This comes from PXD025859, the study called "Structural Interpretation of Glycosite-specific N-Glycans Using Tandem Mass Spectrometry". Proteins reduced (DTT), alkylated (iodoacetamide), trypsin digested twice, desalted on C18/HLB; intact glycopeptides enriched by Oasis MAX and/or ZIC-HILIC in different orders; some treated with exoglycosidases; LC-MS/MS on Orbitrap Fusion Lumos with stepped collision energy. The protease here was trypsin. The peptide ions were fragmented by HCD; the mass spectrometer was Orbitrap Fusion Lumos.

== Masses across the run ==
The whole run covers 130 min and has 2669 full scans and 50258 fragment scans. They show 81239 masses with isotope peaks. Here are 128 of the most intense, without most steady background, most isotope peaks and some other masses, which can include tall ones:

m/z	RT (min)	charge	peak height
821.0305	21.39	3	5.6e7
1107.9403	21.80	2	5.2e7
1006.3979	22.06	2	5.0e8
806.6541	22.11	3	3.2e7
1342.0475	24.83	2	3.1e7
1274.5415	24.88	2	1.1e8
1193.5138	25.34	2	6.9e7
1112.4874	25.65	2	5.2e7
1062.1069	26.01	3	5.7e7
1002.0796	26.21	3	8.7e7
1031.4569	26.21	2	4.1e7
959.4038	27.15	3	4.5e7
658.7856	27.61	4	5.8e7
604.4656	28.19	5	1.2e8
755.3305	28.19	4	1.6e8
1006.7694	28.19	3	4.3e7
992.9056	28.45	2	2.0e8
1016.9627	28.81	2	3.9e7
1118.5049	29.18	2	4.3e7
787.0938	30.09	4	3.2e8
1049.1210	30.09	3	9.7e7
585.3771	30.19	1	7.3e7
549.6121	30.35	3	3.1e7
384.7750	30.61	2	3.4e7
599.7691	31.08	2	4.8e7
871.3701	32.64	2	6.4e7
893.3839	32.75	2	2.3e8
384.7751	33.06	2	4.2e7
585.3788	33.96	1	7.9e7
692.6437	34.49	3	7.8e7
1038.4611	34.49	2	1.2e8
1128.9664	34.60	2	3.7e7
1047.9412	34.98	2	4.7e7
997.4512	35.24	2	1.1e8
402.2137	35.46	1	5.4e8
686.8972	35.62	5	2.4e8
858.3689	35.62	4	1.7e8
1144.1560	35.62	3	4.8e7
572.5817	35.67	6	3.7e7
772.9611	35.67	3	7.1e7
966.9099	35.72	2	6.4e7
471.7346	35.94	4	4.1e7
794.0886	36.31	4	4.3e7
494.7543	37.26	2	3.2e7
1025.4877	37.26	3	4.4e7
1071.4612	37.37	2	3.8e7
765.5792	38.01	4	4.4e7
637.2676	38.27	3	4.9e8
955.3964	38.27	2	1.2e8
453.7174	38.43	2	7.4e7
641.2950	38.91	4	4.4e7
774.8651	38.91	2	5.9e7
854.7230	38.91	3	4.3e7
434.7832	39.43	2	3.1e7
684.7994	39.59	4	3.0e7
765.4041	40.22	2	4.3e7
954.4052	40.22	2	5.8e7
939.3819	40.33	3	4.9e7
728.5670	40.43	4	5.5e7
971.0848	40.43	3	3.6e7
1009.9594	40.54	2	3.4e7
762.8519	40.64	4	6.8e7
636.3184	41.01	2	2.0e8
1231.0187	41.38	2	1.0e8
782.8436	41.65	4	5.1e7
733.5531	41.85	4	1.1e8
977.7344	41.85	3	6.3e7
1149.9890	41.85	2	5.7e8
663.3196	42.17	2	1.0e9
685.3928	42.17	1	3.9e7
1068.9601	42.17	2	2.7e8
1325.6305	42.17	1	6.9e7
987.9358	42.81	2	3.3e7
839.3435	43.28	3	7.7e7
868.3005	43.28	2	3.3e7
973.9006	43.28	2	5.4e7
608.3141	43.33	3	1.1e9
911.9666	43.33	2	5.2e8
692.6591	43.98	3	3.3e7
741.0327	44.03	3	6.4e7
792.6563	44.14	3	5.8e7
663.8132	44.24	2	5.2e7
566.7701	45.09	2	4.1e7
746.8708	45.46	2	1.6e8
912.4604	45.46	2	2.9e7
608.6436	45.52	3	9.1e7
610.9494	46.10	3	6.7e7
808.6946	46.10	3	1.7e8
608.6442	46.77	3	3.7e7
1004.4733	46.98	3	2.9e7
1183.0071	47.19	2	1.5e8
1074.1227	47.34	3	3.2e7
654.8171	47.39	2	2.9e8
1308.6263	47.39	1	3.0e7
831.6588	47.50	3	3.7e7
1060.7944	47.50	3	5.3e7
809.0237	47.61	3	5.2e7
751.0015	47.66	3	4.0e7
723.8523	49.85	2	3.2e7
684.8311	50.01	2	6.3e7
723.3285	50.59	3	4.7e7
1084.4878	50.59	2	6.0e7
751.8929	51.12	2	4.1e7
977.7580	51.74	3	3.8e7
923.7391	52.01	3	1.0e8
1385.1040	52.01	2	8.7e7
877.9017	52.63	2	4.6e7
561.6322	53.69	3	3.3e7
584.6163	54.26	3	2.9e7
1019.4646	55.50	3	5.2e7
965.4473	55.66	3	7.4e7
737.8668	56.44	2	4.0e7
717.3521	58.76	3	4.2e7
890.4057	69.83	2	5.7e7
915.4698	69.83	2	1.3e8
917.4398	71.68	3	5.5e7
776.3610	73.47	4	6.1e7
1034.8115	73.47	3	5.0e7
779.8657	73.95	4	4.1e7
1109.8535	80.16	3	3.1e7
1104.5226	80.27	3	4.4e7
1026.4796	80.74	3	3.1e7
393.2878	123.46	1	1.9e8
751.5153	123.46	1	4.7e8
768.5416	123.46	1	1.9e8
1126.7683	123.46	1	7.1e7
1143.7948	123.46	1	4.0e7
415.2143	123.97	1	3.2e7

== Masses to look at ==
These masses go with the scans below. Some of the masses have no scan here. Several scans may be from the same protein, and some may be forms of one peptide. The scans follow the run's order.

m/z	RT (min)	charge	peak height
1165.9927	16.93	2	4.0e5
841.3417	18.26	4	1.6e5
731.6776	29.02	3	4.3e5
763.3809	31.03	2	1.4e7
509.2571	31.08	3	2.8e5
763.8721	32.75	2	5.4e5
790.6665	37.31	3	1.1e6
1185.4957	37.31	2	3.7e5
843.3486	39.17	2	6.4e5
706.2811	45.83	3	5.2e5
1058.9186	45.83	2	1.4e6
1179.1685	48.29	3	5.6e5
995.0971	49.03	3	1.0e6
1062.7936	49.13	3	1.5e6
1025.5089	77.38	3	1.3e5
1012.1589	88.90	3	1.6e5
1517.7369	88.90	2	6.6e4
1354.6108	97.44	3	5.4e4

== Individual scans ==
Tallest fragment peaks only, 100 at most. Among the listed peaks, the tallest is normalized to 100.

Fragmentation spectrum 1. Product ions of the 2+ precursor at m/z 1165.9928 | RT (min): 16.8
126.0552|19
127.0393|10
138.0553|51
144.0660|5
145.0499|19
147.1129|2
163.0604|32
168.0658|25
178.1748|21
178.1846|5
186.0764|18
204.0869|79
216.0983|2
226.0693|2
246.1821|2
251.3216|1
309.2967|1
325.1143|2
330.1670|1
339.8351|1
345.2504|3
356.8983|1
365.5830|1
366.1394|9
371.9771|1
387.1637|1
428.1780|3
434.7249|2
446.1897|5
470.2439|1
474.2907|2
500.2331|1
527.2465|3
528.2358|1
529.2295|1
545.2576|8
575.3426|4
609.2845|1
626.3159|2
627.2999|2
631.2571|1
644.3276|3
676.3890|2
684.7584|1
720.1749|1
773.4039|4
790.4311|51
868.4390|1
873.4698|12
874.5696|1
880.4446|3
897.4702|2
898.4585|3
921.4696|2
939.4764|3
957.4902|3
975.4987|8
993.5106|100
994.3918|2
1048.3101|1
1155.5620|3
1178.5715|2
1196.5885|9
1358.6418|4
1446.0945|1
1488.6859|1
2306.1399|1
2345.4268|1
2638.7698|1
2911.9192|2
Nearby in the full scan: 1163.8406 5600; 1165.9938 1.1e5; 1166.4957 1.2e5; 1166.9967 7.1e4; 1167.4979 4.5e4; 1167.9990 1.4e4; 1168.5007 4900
Rank 1: NTTEVVK, glycosylated (about 1541 Da of glycan, composition uncertain)
Posterior probability: 0.90
Peak assignments: 147.11: y1, 246.18: y2, 345.25: y3, 474.29: y4, 575.34: y5, 676.39: y6, 216.10: b2, 446.19: b4, 545.26: b5, 644.33: b6, 428.18: b4-H2O, 527.25: b5-H2O, 528.24: b5-NH3, 626.32: b6-H2O, 627.30: b6-NH3, 138.06: oxonium HexNAc fragment, 144.07: oxonium HexNAc fragment, 168.07: oxonium HexNAc-2H2O, 186.08: oxonium HexNAc-H2O, 204.09: oxonium HexNAc, 366.14: oxonium HexHexNAc, 790.43: Y0, 993.51: Y1, 1196.59: Y2, 1358.64: Y3, 330.17: internal TEV

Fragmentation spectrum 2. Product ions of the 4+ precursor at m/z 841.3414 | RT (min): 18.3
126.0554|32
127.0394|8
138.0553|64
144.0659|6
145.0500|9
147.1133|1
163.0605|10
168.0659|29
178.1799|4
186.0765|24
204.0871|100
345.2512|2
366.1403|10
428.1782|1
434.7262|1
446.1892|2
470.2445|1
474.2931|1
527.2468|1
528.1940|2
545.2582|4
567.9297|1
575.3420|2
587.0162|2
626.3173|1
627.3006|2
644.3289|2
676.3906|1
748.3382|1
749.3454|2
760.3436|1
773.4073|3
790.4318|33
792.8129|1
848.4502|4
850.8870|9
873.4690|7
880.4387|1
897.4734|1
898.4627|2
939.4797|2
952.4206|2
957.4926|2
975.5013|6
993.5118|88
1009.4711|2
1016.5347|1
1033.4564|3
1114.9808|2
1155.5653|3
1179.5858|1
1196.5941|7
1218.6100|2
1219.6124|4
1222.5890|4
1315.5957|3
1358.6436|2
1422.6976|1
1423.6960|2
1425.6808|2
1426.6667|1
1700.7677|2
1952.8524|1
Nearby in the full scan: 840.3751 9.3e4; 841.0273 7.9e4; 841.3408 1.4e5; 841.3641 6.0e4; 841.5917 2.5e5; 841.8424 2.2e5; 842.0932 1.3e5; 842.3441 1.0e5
Rank 1: NTTEVVK plus an N-glycan near 2570 Da; its composition is open, taking the precursor as the M+2 isotope peak
Posterior probability: 0.90
Peak assignments: 147.11: y1, 345.25: y3, 474.29: y4, 575.34: y5, 676.39: y6, 446.19: b4, 545.26: b5, 644.33: b6, 428.18: b4-H2O, 527.25: b5-H2O, 626.32: b6-H2O, 627.30: b6-NH3, 138.06: oxonium HexNAc fragment, 144.07: oxonium HexNAc fragment, 168.07: oxonium HexNAc-2H2O, 186.08: oxonium HexNAc-H2O, 204.09: oxonium HexNAc, 366.14: oxonium HexHexNAc, 528.19: oxonium Hex2HexNAc, 790.43: Y0, 993.51: Y1, 1196.59: Y2, 1358.64: Y3

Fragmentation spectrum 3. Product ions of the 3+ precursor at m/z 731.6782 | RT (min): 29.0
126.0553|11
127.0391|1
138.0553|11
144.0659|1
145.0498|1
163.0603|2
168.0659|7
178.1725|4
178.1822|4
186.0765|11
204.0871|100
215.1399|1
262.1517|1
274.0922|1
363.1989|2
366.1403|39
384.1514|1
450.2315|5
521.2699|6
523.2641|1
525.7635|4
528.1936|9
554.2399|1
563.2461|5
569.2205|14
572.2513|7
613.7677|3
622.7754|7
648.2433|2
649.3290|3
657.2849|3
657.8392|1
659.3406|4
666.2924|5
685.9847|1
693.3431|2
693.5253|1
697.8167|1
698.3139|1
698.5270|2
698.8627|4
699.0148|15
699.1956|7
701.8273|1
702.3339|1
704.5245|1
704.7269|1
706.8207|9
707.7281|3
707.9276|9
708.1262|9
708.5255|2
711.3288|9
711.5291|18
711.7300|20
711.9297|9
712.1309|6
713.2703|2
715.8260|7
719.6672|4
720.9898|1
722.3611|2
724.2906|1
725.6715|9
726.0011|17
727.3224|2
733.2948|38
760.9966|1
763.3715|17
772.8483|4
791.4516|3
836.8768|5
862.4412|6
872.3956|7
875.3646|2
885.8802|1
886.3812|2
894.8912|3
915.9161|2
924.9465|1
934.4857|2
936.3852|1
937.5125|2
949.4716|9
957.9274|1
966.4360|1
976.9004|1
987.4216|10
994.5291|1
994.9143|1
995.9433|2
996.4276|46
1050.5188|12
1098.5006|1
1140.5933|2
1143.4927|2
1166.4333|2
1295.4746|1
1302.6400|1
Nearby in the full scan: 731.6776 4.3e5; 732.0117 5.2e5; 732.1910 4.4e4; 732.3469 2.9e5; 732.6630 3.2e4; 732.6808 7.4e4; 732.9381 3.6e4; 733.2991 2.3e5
Rank 1: KEDS[+79.9663]KTSTSVTSVNQASTSR
Posterior probability: 0.25
Alternative assignments: KEDSKTS[+79.9663]TSVTSVNQASTSR (confidence 0.20); KEDSKT[+79.9663]STSVTSVNQASTSR (confidence 0.15); KEDSKTST[+79.9663]SVTSVNQASTSR (confidence 0.15)
The doubt is over which residue is modified.
Peak assignments (best match): 262.15: y2, 363.20: y3, 450.23: y4, 521.27: y5, 649.33: y6, 763.37: y7, 862.44: y8, 949.47: y9, 1050.52: y10, 525.76: y10 2+, 1143.49: b10, 572.25: b10 2+, 622.78: b11 2+, 666.29: b12 2+, 715.83: b13 2+, 772.85: b14 2+, 836.88: b15 2+, 872.40: b16 2+, 915.92: b17 2+, 966.44: b18 2+, 523.26: b10-H3PO4 2+, 563.25: b10-H2O 2+, 613.77: b11-H2O 2+, 657.28: b12-H2O 2+, 706.82: b13-H2O 2+, 957.93: b18-NH3 2+, 699.01: prec-H3PO4 3+, 725.67: prec-H2O 3+, 726.00: prec-NH3 3+

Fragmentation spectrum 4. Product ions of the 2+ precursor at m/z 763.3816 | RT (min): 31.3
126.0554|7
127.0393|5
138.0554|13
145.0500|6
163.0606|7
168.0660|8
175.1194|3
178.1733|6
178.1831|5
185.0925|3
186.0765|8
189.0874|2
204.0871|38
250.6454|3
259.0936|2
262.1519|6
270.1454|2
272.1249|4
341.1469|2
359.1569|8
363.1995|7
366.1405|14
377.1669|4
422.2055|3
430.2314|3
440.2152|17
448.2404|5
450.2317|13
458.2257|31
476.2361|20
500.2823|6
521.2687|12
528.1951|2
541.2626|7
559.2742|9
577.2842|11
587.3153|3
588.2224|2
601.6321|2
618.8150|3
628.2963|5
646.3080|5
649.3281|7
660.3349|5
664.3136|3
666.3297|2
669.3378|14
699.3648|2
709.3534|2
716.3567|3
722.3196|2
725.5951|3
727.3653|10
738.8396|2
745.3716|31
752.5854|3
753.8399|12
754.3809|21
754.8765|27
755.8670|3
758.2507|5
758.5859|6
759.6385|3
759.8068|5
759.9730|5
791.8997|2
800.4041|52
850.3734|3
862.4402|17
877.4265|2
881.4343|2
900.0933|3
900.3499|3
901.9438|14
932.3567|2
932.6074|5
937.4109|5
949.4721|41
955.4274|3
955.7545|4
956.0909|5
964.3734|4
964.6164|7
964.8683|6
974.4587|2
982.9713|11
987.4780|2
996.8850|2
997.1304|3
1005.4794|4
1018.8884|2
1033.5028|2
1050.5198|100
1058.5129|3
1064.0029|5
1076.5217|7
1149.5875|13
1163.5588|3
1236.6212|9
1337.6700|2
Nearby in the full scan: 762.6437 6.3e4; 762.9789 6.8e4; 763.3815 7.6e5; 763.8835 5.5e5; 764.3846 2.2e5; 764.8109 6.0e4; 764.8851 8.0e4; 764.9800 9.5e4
Rank 1: TSTSVTSVNQASTSR
Posterior probability: 0.99
Peak assignments: 175.12: y1, 262.15: y2, 363.20: y3, 450.23: y4, 521.27: y5, 649.33: y6, 862.44: y8, 949.47: y9, 1050.52: y10, 1149.59: y11, 1236.62: y12, 618.82: y12 2+, 1337.67: y13, 669.34: y13 2+, 189.09: b2, 377.17: b4, 476.24: b5, 577.28: b6, 664.31: b7, 877.43: b9, 1005.48: b10, 1076.52: b11, 1163.56: b12, 1033.50: y10-NH3, 660.33: y13-H2O 2+, 272.12: b3-H2O, 359.16: b4-H2O, 458.23: b5-H2O, 559.27: b6-H2O, 646.31: b7-H2O, 745.37: b8-H2O, 987.48: b10-H2O, 1058.51: b11-H2O, 448.24: a5

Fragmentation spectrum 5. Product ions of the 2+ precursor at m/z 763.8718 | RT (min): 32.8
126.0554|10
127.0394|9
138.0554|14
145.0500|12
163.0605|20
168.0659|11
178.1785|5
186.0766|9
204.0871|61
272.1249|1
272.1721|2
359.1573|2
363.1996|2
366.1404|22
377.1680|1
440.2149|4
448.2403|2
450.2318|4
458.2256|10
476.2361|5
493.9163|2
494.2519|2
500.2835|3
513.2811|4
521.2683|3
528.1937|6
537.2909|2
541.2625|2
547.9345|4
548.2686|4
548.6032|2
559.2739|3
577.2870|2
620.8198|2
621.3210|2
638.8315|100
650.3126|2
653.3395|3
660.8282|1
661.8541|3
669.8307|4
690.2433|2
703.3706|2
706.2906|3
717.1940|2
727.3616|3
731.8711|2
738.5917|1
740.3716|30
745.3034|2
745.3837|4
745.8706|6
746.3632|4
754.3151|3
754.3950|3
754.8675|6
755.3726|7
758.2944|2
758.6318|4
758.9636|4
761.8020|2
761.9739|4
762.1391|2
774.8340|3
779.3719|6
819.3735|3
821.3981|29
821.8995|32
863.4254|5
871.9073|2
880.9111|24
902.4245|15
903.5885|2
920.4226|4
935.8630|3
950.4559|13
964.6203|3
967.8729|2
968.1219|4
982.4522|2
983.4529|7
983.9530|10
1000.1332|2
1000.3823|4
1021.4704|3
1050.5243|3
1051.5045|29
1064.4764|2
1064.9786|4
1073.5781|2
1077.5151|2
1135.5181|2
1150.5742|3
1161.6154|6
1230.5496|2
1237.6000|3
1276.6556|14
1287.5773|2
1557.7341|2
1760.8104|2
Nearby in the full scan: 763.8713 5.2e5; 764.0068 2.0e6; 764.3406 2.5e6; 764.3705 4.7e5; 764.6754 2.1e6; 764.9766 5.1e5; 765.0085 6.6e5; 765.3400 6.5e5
Compared with scan 4, this peptide measures about 0.98 Da heavier. The peaks in common include scan 4's b4, b5, b6, y3, y4 and y5. Shifted by that mass: scan 4's b11 to 1077.52, y6 to 650.31, y8 to 863.43, y9 to 950.46, y10 to 1051.50.
Rank 1: TSTSVTSVNQ[+0.9840]ASTSR
Posterior probability: 0.85
Peak assignments: 363.20: y3, 450.23: y4, 521.27: y5, 650.31: y6, 863.43: y8, 950.46: y9, 1051.50: y10, 1150.57: y11, 1237.60: y12, 669.83: y13 2+, 377.17: b4, 476.24: b5, 577.29: b6, 1077.52: b11, 660.83: y13-H2O 2+, 272.12: b3-H2O, 359.16: b4-H2O, 458.23: b5-H2O, 559.27: b6-H2O, 448.24: a5, 754.87: prec-H2O 2+, 755.37: prec-H2O 2+ iso1

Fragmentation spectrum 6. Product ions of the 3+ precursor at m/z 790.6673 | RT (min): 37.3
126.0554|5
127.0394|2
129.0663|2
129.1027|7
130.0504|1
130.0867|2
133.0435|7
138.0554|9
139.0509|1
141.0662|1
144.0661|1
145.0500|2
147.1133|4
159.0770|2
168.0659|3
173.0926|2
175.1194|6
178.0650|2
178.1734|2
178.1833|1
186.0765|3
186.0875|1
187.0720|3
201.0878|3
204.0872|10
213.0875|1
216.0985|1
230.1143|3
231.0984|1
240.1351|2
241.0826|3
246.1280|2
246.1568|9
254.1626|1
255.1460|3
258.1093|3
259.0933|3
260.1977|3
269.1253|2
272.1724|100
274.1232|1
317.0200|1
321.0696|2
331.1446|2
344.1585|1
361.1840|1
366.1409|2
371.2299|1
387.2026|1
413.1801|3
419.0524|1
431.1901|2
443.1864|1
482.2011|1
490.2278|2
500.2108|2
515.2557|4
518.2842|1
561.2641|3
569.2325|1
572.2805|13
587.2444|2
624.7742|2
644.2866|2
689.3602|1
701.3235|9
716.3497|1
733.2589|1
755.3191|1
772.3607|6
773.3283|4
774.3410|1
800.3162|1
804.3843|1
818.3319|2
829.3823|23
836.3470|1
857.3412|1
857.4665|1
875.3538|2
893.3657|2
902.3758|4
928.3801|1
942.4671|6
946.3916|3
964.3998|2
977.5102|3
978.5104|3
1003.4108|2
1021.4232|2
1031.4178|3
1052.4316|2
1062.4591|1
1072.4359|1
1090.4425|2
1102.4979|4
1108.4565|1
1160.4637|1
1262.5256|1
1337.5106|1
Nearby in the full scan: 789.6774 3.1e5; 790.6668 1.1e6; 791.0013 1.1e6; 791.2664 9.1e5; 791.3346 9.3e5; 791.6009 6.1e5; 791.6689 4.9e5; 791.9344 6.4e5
Rank 1: GATGGSSSSGSGAGSC[+57.0215]C[+57.0215]LGAEGGADPR
Posterior probability: 0.99
Peak assignments: 175.12: y1, 272.17: y2, 387.20: y3, 515.26: y5, 572.28: y6, 701.32: y7, 772.36: y8, 829.38: y9, 942.47: y10, 1102.50: y11, 1262.53: y12, 129.07: b2, 230.11: b3, 344.16: b5, 431.19: b6, 836.35: b11, 893.37: b12, 964.40: b13, 1021.42: b14, 1108.46: b15, 254.16: y2-H2O, 255.15: y2-NH3, 269.13: b4-H2O, 413.18: b6-H2O, 500.21: b7-H2O, 587.24: b8-H2O, 818.33: b11-H2O, 875.35: b12-H2O, 946.39: b13-H2O, 1003.41: b14-H2O, 1090.44: b15-H2O, 141.07: internal TG-H2O, 159.08: internal TG, 173.09: internal AT, 186.09: internal GAG, 187.07: internal EG, 201.09: internal AE, 213.09: internal DP, 216.10: internal TGG, 246.13: internal C[+57.0215]L-CO, 258.11: internal GAE, 274.12: internal C[+57.0215]L, 321.07: internal C[+57.0215]C[+57.0215], 331.14: internal C[+57.0215]LG, 133.04: immonium C(cam)

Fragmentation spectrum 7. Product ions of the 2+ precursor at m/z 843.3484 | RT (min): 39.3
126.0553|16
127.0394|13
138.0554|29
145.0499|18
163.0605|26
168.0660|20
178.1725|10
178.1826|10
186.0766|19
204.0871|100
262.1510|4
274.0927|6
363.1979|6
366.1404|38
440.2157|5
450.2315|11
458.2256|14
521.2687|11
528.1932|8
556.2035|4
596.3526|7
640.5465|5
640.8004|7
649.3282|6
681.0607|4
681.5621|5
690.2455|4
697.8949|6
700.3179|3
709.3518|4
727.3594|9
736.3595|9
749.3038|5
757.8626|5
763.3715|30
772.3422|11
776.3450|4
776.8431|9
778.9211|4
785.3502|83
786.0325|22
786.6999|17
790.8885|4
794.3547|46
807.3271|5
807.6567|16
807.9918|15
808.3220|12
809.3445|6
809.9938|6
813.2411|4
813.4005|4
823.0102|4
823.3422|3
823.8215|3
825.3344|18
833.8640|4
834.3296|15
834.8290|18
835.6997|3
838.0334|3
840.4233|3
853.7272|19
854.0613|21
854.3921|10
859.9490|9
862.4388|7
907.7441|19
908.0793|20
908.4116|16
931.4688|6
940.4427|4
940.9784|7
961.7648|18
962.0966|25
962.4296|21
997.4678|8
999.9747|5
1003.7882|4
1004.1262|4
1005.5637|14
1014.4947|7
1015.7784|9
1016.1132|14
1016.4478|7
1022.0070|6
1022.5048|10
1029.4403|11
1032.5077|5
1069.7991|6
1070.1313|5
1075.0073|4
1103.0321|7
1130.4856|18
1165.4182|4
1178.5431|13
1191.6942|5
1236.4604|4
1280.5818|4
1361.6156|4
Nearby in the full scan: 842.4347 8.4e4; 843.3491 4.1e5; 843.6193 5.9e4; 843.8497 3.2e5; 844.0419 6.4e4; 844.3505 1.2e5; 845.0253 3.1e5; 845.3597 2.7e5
Against scan 4, the neutral mass is about 159.93 Da heavier. Shared peaks include that scan's y2, y3, y4, y5, y6 and y8. Moved by the same mass, divided by the ion's charge: that scan's b10 to 1165.42, b11 to 1236.46, y13 2+ to 749.30.
Rank 1: TSTS[+79.9663]VTS[+79.9663]VNQASTSR
Posterior probability: 0.80
Alternative assignments: TST[+79.9663]SVTS[+79.9663]VNQASTSR (confidence 0.10)
The doubt is over which residue is modified.
Peak assignments (best match): 262.15: y2, 363.20: y3, 450.23: y4, 521.27: y5, 649.33: y6, 763.37: y7, 862.44: y8, 1029.44: y9, 1130.49: y10, 749.30: y13 2+, 556.20: b5, 1165.42: b10, 1236.46: b11, 931.47: y9-H3PO4, 1032.51: y10-H3PO4, 700.32: y13-H3PO4 2+, 458.23: b5-H3PO4, 825.33: b8-H3PO4, 794.35: prec-H3PO4 2+, 834.83: prec-NH3 2+

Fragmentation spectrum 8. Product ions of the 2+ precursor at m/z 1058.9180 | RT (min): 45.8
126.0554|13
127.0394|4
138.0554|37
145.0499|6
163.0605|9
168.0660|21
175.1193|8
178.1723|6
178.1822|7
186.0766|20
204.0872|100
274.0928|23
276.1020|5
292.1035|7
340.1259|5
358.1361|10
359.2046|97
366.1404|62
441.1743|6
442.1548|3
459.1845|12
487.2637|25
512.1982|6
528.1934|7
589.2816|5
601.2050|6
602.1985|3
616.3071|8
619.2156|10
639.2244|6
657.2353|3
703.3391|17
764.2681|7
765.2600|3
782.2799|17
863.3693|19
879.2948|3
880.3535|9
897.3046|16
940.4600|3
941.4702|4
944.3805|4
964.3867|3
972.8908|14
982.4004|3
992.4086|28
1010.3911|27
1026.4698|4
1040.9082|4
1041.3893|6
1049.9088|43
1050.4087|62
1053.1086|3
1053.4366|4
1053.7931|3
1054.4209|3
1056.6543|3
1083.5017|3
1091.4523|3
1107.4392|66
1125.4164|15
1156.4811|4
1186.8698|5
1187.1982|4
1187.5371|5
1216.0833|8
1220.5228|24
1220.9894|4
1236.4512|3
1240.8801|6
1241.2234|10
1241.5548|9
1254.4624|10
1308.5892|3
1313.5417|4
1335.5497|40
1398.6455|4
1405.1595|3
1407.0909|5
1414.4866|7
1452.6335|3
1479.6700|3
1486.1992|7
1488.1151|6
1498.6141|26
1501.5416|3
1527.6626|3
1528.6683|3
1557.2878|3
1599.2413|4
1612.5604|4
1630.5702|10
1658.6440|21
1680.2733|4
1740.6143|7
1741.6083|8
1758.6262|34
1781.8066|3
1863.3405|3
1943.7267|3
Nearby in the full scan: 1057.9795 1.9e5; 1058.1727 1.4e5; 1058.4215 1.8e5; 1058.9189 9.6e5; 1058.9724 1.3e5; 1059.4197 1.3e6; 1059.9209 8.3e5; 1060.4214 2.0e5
Rank 1: GDGQTC[+57.0215]YDIDEC[+57.0215]SEQPSR
Posterior probability: 0.99
Peak assignments: 175.12: y1, 359.20: y3, 487.26: y4, 616.31: y5, 703.34: y6, 863.37: y7, 992.41: y8, 1107.44: y9, 1220.52: y10, 1335.55: y11, 1498.61: y12, 1658.64: y13, 880.35: y14 2+, 944.38: y15 2+, 972.89: y16 2+, 358.14: b4, 459.18: b5, 619.22: b6, 782.28: b7, 897.30: b8, 1010.39: b9, 1125.42: b10, 1254.46: b11, 1414.49: b12, 1630.57: b14, 1758.63: b15, 964.39: y16-NH3 2+, 340.13: b4-H2O, 441.17: b5-H2O, 442.15: b5-NH3, 601.21: b6-H2O, 764.27: b7-H2O, 765.26: b7-NH3, 879.29: b8-H2O, 1236.45: b11-H2O, 1612.56: b14-H2O, 1740.61: b15-H2O, 1741.61: b15-NH3, 982.40: a9, 1049.91: prec-H2O 2+, 1050.41: prec-NH3 2+

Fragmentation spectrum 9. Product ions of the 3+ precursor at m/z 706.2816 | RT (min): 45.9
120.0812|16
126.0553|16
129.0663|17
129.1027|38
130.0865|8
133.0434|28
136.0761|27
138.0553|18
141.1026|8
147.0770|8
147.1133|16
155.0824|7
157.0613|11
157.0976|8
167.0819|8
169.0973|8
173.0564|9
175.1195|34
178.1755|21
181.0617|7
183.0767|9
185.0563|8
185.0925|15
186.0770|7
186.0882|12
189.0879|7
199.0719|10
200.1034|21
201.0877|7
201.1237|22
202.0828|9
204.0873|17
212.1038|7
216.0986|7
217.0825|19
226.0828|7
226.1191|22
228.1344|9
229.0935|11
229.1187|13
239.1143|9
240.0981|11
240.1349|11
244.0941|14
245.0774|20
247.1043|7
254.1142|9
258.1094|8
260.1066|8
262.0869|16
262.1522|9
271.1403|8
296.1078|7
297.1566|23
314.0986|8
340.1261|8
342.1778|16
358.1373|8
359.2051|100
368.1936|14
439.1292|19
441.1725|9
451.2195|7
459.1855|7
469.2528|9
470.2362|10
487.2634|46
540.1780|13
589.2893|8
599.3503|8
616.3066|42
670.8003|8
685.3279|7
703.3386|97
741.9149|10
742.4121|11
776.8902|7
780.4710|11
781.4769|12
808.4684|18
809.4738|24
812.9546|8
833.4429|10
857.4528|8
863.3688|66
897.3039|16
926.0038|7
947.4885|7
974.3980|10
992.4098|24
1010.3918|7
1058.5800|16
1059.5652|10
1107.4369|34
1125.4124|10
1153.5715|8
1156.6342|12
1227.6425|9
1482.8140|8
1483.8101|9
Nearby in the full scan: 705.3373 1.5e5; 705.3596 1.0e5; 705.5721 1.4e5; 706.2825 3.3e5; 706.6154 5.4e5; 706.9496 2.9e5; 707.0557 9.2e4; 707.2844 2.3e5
The same neutral mass as scan 8, at another charge and at about the same time. Shared peaks include that scan's y1, y3, y4, y5, y6, y7, y8 and y9.
Rank 1: GDGQTC[+57.0215]YDIDEC[+57.0215]SEQPSR
Posterior probability: 0.99
Peak assignments: 175.12: y1, 262.15: y2, 359.21: y3, 487.26: y4, 616.31: y5, 703.34: y6, 863.37: y7, 992.41: y8, 1107.44: y9, 173.06: b2, 358.14: b4, 459.19: b5, 897.30: b8, 1010.39: b9, 1125.41: b10, 342.18: y3-NH3, 469.25: y4-H2O, 470.24: y4-NH3, 685.33: y6-H2O, 974.40: y8-H2O, 340.13: b4-H2O, 441.17: b5-H2O, 202.08: a3, 157.10: internal PS-CO, 167.08: internal PS-H2O, 185.09: internal PS, 186.09: internal GQ, 189.09: internal SE-CO, 199.07: internal SE-H2O, 201.12: internal DI-CO, 217.08: internal SE, 226.12: internal QP, 229.12: internal DI, 240.10: internal EQ-H2O, 245.08: internal DE, 258.11: internal EQ, 262.09: internal TC[+57.0215], 439.13: internal C[+57.0215]YD, 540.18: internal TC[+57.0215]YD, 133.04: immonium C(cam), 136.08: immonium Y

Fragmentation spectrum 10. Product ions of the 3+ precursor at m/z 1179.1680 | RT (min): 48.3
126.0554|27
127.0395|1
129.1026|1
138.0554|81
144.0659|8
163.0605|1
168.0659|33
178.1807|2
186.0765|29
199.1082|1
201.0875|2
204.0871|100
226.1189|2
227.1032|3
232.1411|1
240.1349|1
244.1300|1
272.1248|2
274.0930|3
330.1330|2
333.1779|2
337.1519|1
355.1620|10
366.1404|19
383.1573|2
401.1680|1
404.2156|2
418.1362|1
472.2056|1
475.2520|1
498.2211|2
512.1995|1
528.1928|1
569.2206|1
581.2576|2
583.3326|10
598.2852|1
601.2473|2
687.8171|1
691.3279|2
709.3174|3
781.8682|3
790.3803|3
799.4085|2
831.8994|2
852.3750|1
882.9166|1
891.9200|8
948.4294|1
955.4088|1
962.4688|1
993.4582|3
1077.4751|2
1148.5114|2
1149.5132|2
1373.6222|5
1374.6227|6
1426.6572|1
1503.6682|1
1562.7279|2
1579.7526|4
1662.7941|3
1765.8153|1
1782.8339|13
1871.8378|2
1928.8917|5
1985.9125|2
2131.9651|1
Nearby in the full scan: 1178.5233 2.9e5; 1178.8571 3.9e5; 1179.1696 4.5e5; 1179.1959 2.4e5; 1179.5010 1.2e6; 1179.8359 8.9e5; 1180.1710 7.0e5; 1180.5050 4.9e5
Rank 1: IQDFNYTDHTLGR with an N-glycan of about 1956 Da, composition not settled
Posterior probability: 0.90
Peak assignments: 232.14: y2, 583.33: y5, 799.41: y7, 962.47: y8, 138.06: oxonium HexNAc fragment, 144.07: oxonium HexNAc fragment, 168.07: oxonium HexNAc-2H2O, 186.08: oxonium HexNAc-H2O, 204.09: oxonium HexNAc, 366.14: oxonium HexHexNAc, 512.20: oxonium HexHexNAcFuc, 528.19: oxonium Hex2HexNAc, 790.38: Y0 2+, 891.92: Y1 2+, 993.46: Y2 2+, 1579.75: Y0, 1782.83: Y1, 1928.89: Y1+Fuc, 1985.91: Y2, 2131.97: Y2+Fuc

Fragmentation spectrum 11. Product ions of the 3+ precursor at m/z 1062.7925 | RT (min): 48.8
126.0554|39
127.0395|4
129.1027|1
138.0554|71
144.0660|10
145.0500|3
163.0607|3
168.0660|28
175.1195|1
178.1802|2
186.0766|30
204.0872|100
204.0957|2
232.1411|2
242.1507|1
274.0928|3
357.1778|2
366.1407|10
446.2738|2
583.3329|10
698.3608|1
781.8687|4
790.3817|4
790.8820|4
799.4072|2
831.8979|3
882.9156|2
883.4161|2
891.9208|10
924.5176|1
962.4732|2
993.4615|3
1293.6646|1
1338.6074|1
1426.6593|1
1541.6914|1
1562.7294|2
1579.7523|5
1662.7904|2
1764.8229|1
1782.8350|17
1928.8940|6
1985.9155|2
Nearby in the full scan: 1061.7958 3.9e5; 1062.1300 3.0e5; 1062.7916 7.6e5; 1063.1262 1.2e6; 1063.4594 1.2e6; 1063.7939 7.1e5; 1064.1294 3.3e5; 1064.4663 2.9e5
Rank 1: IQDFNYTDHTLGR, glycosylated (about 1607 Da of glycan, composition uncertain)
Posterior probability: 0.90
Peak assignments: 175.12: y1, 232.14: y2, 446.27: y4, 583.33: y5, 698.36: y6, 799.41: y7, 962.47: y8, 1338.61: y11, 242.15: b2, 357.18: b3, 138.06: oxonium HexNAc fragment, 144.07: oxonium HexNAc fragment, 168.07: oxonium HexNAc-2H2O, 186.08: oxonium HexNAc-H2O, 204.09: oxonium HexNAc, 366.14: oxonium HexHexNAc, 790.38: Y0 2+, 891.92: Y1 2+, 993.46: Y2 2+, 1579.75: Y0, 1782.84: Y1, 1928.89: Y1+Fuc, 1985.92: Y2, 790.88: Y0 2+ iso1

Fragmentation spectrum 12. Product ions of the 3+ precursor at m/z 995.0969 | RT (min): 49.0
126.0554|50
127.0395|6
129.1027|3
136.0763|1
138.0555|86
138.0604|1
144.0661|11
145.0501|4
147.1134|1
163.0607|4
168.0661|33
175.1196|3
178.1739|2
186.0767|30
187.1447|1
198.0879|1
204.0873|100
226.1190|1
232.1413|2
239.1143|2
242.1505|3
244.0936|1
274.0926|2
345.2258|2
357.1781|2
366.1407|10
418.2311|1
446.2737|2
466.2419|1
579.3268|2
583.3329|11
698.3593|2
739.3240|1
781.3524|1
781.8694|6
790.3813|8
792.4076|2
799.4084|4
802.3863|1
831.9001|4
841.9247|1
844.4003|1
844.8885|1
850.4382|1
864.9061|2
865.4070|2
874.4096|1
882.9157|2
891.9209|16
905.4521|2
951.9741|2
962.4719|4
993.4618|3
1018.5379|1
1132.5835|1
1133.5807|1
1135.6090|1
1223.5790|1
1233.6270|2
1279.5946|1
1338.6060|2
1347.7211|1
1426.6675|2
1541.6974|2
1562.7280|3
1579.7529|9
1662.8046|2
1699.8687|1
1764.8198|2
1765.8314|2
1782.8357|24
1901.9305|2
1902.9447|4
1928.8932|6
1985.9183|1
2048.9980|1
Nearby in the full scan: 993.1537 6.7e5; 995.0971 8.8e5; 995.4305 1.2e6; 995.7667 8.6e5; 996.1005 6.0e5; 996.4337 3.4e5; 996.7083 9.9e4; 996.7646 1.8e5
Rank 1: IQDFN[+1403.5073]YTDHTLGR
Posterior probability: 0.90
Peak assignments: 175.12: y1, 232.14: y2, 345.23: y3, 446.27: y4, 583.33: y5, 698.36: y6, 799.41: y7, 962.47: y8, 1223.58: y10, 1338.61: y11, 242.15: b2, 357.18: b3, 781.35: b6, 138.06: oxonium HexNAc fragment, 144.07: oxonium HexNAc fragment, 168.07: oxonium HexNAc-2H2O, 186.08: oxonium HexNAc-H2O, 204.09: oxonium HexNAc, 366.14: oxonium HexHexNAc, 790.38: Y0 2+, 891.92: Y1 2+, 993.46: Y2 2+, 1579.75: Y0, 1782.84: Y1, 1928.89: Y1+Fuc, 1985.92: Y2, 239.11: internal HT, 244.09: internal QD, 136.08: immonium Y

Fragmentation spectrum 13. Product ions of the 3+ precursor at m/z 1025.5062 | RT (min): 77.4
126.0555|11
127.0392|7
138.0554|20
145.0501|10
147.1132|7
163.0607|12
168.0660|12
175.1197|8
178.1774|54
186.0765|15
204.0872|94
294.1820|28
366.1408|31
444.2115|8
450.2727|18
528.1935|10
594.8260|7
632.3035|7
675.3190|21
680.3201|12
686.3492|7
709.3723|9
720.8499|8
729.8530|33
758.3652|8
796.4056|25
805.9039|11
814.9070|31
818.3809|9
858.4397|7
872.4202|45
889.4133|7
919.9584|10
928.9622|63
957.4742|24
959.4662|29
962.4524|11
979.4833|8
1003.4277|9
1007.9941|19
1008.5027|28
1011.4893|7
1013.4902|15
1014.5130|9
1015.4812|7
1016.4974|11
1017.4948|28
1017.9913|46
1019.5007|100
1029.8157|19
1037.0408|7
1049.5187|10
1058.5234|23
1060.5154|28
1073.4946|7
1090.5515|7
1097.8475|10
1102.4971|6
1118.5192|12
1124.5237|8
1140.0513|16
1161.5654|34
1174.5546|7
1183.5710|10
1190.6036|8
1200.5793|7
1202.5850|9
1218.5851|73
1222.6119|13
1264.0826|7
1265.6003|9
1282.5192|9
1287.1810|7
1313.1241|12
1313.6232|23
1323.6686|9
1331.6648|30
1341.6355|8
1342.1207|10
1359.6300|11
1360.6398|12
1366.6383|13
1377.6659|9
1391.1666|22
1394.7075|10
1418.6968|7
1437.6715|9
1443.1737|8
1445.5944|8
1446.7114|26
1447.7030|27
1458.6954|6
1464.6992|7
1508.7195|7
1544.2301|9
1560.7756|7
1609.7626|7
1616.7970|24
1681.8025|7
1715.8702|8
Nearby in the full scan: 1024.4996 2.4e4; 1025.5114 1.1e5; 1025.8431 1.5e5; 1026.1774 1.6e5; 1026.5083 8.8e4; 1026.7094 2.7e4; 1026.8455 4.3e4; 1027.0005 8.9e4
Rank 1: ADDEEKKEDVGTVVGIDLGTTYSCVGVFK
Posterior probability: 0.45
Peak assignments: 147.11: y1, 294.18: y2, 450.27: y4, 1161.57: y11, 758.37: b14 2+, 957.47: b18 2+, 1313.12: b25 2+, 1341.64: b26 2+, 1391.17: b27 2+, 1464.70: b28 2+, 1019.50: prec-H2O 3+, 1313.62: b25 2+ iso1

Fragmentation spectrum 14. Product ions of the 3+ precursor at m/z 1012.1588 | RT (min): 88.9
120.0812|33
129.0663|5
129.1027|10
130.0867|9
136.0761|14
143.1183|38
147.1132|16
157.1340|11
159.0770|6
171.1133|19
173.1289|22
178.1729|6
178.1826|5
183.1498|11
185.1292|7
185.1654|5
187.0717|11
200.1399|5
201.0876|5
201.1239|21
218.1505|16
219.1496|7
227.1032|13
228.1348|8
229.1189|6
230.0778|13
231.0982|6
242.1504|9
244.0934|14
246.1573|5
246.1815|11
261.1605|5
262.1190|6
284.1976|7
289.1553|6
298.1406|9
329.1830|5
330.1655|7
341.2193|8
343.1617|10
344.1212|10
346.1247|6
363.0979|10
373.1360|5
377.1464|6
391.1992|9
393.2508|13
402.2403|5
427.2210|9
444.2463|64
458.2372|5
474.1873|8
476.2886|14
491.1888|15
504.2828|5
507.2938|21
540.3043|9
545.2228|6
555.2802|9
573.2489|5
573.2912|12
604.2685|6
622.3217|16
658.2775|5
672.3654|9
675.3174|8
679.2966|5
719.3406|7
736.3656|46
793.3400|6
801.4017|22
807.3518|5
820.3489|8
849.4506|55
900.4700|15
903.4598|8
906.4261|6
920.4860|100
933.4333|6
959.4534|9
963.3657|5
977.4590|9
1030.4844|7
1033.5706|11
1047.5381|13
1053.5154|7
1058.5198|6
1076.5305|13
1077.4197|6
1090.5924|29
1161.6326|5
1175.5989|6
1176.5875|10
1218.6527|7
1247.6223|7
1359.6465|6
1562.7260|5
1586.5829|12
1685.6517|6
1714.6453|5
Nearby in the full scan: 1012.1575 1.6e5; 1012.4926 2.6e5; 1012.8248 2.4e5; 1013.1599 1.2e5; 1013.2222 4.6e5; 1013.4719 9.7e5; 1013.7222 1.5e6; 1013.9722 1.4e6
Rank 1: SLEPLPSSGTDFGALGEEAEFVEVEPEAK
Posterior probability: 0.99
Peak assignments: 147.11: y1, 218.15: y2, 444.25: y4, 573.29: y5, 801.40: y7, 900.47: y8, 1047.54: y9, 1176.59: y10, 1247.62: y11, 1562.73: y14, 201.12: b2, 330.17: b3, 427.22: b4, 540.30: b5, 1359.65: b14, 129.10: y1-H2O, 130.09: y1-NH3, 200.14: y2-H2O, 329.18: y3-H2O, 555.28: y5-H2O, 173.13: a2, 242.15: internal GAL, 298.14: internal PEA, 545.22: internal PSSGTD, 120.08: immonium F

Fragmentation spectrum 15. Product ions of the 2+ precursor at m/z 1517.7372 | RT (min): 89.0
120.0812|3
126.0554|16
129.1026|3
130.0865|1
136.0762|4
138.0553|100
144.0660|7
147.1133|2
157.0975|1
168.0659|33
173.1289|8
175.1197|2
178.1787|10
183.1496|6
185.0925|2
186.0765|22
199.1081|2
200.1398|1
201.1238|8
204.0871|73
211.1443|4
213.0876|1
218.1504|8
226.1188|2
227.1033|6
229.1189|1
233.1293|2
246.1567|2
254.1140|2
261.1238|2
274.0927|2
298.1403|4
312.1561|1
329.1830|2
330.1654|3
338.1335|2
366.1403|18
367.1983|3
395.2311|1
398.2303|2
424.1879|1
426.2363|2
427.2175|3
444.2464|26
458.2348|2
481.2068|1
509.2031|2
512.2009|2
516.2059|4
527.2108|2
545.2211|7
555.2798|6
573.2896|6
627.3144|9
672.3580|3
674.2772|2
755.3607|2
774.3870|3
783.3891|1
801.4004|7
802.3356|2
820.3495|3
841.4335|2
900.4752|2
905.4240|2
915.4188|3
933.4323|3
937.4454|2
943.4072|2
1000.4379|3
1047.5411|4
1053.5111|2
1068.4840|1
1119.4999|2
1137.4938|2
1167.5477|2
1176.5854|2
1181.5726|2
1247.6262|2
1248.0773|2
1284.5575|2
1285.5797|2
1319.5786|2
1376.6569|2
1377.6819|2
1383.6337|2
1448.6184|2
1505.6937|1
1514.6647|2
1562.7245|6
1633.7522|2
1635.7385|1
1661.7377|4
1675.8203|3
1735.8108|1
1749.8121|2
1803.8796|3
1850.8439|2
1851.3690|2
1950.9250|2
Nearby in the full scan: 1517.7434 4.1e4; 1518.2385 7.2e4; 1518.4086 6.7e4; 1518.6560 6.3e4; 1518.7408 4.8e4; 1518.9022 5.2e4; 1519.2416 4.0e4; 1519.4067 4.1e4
The same neutral mass as scan 14, at another charge and at about the same time. The peaks in common include scan 14's y4, y5, y7, y8, y9, y10, y11 and y14.
Rank 1: SLEPLPSSGTDFGALGEEAEFVEVEPEAK
Posterior probability: 0.99
Peak assignments: 147.11: y1, 218.15: y2, 444.25: y4, 573.29: y5, 672.36: y6, 801.40: y7, 900.48: y8, 1047.54: y9, 1176.59: y10, 1247.63: y11, 1376.66: y12, 1505.69: y13, 1562.72: y14, 1675.82: y15, 1803.88: y17, 1950.93: y18, 1248.08: y24 2+, 201.12: b2, 330.17: b3, 427.22: b4, 129.10: y1-H2O, 130.09: y1-NH3, 200.14: y2-H2O, 329.18: y3-H2O, 426.24: y4-H2O, 555.28: y5-H2O, 783.39: y7-H2O, 312.16: b3-H2O, 173.13: a2, 298.14: internal PEA, 395.23: internal PLPS, 545.22: internal PSSGTD, 120.08: immonium F

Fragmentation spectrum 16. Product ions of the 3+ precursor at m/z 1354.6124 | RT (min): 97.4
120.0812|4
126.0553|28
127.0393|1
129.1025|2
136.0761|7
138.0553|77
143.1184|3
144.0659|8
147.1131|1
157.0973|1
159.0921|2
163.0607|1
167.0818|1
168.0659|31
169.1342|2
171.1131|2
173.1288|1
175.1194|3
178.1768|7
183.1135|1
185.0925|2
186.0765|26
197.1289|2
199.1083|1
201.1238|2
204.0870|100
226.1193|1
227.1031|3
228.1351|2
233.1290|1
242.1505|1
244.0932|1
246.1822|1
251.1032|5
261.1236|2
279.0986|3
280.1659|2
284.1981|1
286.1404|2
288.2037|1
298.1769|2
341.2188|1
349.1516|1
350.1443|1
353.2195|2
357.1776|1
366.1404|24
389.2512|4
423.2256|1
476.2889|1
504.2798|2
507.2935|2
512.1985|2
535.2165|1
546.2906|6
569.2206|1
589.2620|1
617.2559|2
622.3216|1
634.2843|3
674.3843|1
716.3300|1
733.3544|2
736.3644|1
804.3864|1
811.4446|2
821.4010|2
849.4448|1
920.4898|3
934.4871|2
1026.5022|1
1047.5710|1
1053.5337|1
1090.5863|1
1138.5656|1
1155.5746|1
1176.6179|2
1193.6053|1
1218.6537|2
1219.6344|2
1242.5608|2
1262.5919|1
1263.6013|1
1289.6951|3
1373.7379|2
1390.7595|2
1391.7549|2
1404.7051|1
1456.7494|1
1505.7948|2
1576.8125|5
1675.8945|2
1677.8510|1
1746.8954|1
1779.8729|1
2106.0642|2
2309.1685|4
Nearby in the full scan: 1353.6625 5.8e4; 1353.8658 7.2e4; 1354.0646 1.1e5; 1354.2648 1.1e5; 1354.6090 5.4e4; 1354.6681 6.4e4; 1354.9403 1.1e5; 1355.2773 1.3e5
Rank 1: VGEYNAVADTLEIINDTIR carrying about 1956 Da of N-glycan of unsettled composition
Posterior probability: 0.90
Peak assignments: 175.12: y1, 288.20: y2, 389.25: y3, 504.28: y4, 1373.74: y12, 157.10: b2, 286.14: b3, 634.28: b6, 733.35: b7, 804.39: b8, 1262.59: b12, 617.26: b6-NH3, 716.33: b7-NH3, 129.10: a2, 138.06: oxonium HexNAc fragment, 144.07: oxonium HexNAc fragment, 168.07: oxonium HexNAc-2H2O, 186.08: oxonium HexNAc-H2O, 204.09: oxonium HexNAc, 366.14: oxonium HexHexNAc, 512.20: oxonium HexHexNAcFuc, 1053.53: Y0 2+, 2106.06: Y0, 2309.17: Y1, 143.12: internal AV-CO, 171.11: internal AV, 228.14: internal IN, 242.15: internal AVA, 341.22: internal IIN, 349.15: internal YNA, 357.18: internal AVAD, 136.08: immonium Y, 1263.60: b12 iso1

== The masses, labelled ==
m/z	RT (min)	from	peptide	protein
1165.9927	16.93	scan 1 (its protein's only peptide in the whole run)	NTTEVVK plus an N-glycan near 1541 Da; its composition is open	Gabrg2 (rests on one peptide)
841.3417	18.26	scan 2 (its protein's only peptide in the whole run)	NTTEVVK with an N-glycan of about 2570 Da, composition not settled, taking the precursor as the M+2 isotope peak	Gabrg2 (rests on one peptide)
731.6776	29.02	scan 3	KEDS[+79.9663]KTSTSVTSVNQASTSR (only a guess)	Gabbr2, if the peptide is right
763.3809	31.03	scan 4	TSTSVTSVNQASTSR	Gabbr2
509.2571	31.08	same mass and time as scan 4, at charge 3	TSTSVTSVNQASTSR	Gabbr2
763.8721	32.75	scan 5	TSTSVTSVNQ[+0.9840]ASTSR	Gabbr2
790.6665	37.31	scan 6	GATGGSSSSGSGAGSC[+57.0215]C[+57.0215]LGAEGGADPR	Dgki
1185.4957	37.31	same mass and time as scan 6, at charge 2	GATGGSSSSGSGAGSC[+57.0215]C[+57.0215]LGAEGGADPR	Dgki
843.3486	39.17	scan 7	TSTS[+79.9663]VTS[+79.9663]VNQASTSR (site uncertain)	Gabbr2
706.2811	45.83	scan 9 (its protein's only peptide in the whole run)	GDGQTC[+57.0215]YDIDEC[+57.0215]SEQPSR	Nid1 (rests on one peptide)
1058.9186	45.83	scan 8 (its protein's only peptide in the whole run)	GDGQTC[+57.0215]YDIDEC[+57.0215]SEQPSR	Nid1 (rests on one peptide)
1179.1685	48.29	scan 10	IQDFNYTDHTLGR carrying about 1956 Da of N-glycan of unsettled composition	Gabbr2
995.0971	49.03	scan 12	IQDFN[+1403.5073]YTDHTLGR	Gabbr2
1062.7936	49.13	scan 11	IQDFNYTDHTLGR carrying about 1607 Da of N-glycan of unsettled composition	Gabbr2
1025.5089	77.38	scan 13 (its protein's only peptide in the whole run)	ADDEEKKEDVGTVVGIDLGTTYSCVGVFK (only a guess)	HSPA5, if the peptide is right (rests on one peptide)
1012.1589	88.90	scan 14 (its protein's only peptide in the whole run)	SLEPLPSSGTDFGALGEEAEFVEVEPEAK	Samm50 (rests on one peptide)
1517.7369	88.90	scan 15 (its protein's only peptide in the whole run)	SLEPLPSSGTDFGALGEEAEFVEVEPEAK	Samm50 (rests on one peptide)
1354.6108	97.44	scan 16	VGEYNAVADTLEIINDTIR with an N-glycan of about 1956 Da, composition not settled	Gabbr2

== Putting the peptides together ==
- Scans 4, 5, 7, 10, 11, 12 and 16: 3 peptides of Gamma-aminobutyric acid type B receptor subunit 2 (Gabbr2, Q80T41). These scans cover residues 384-396, 438-456 and 772-786 of its 940 residues. Scan 3 may belong here too.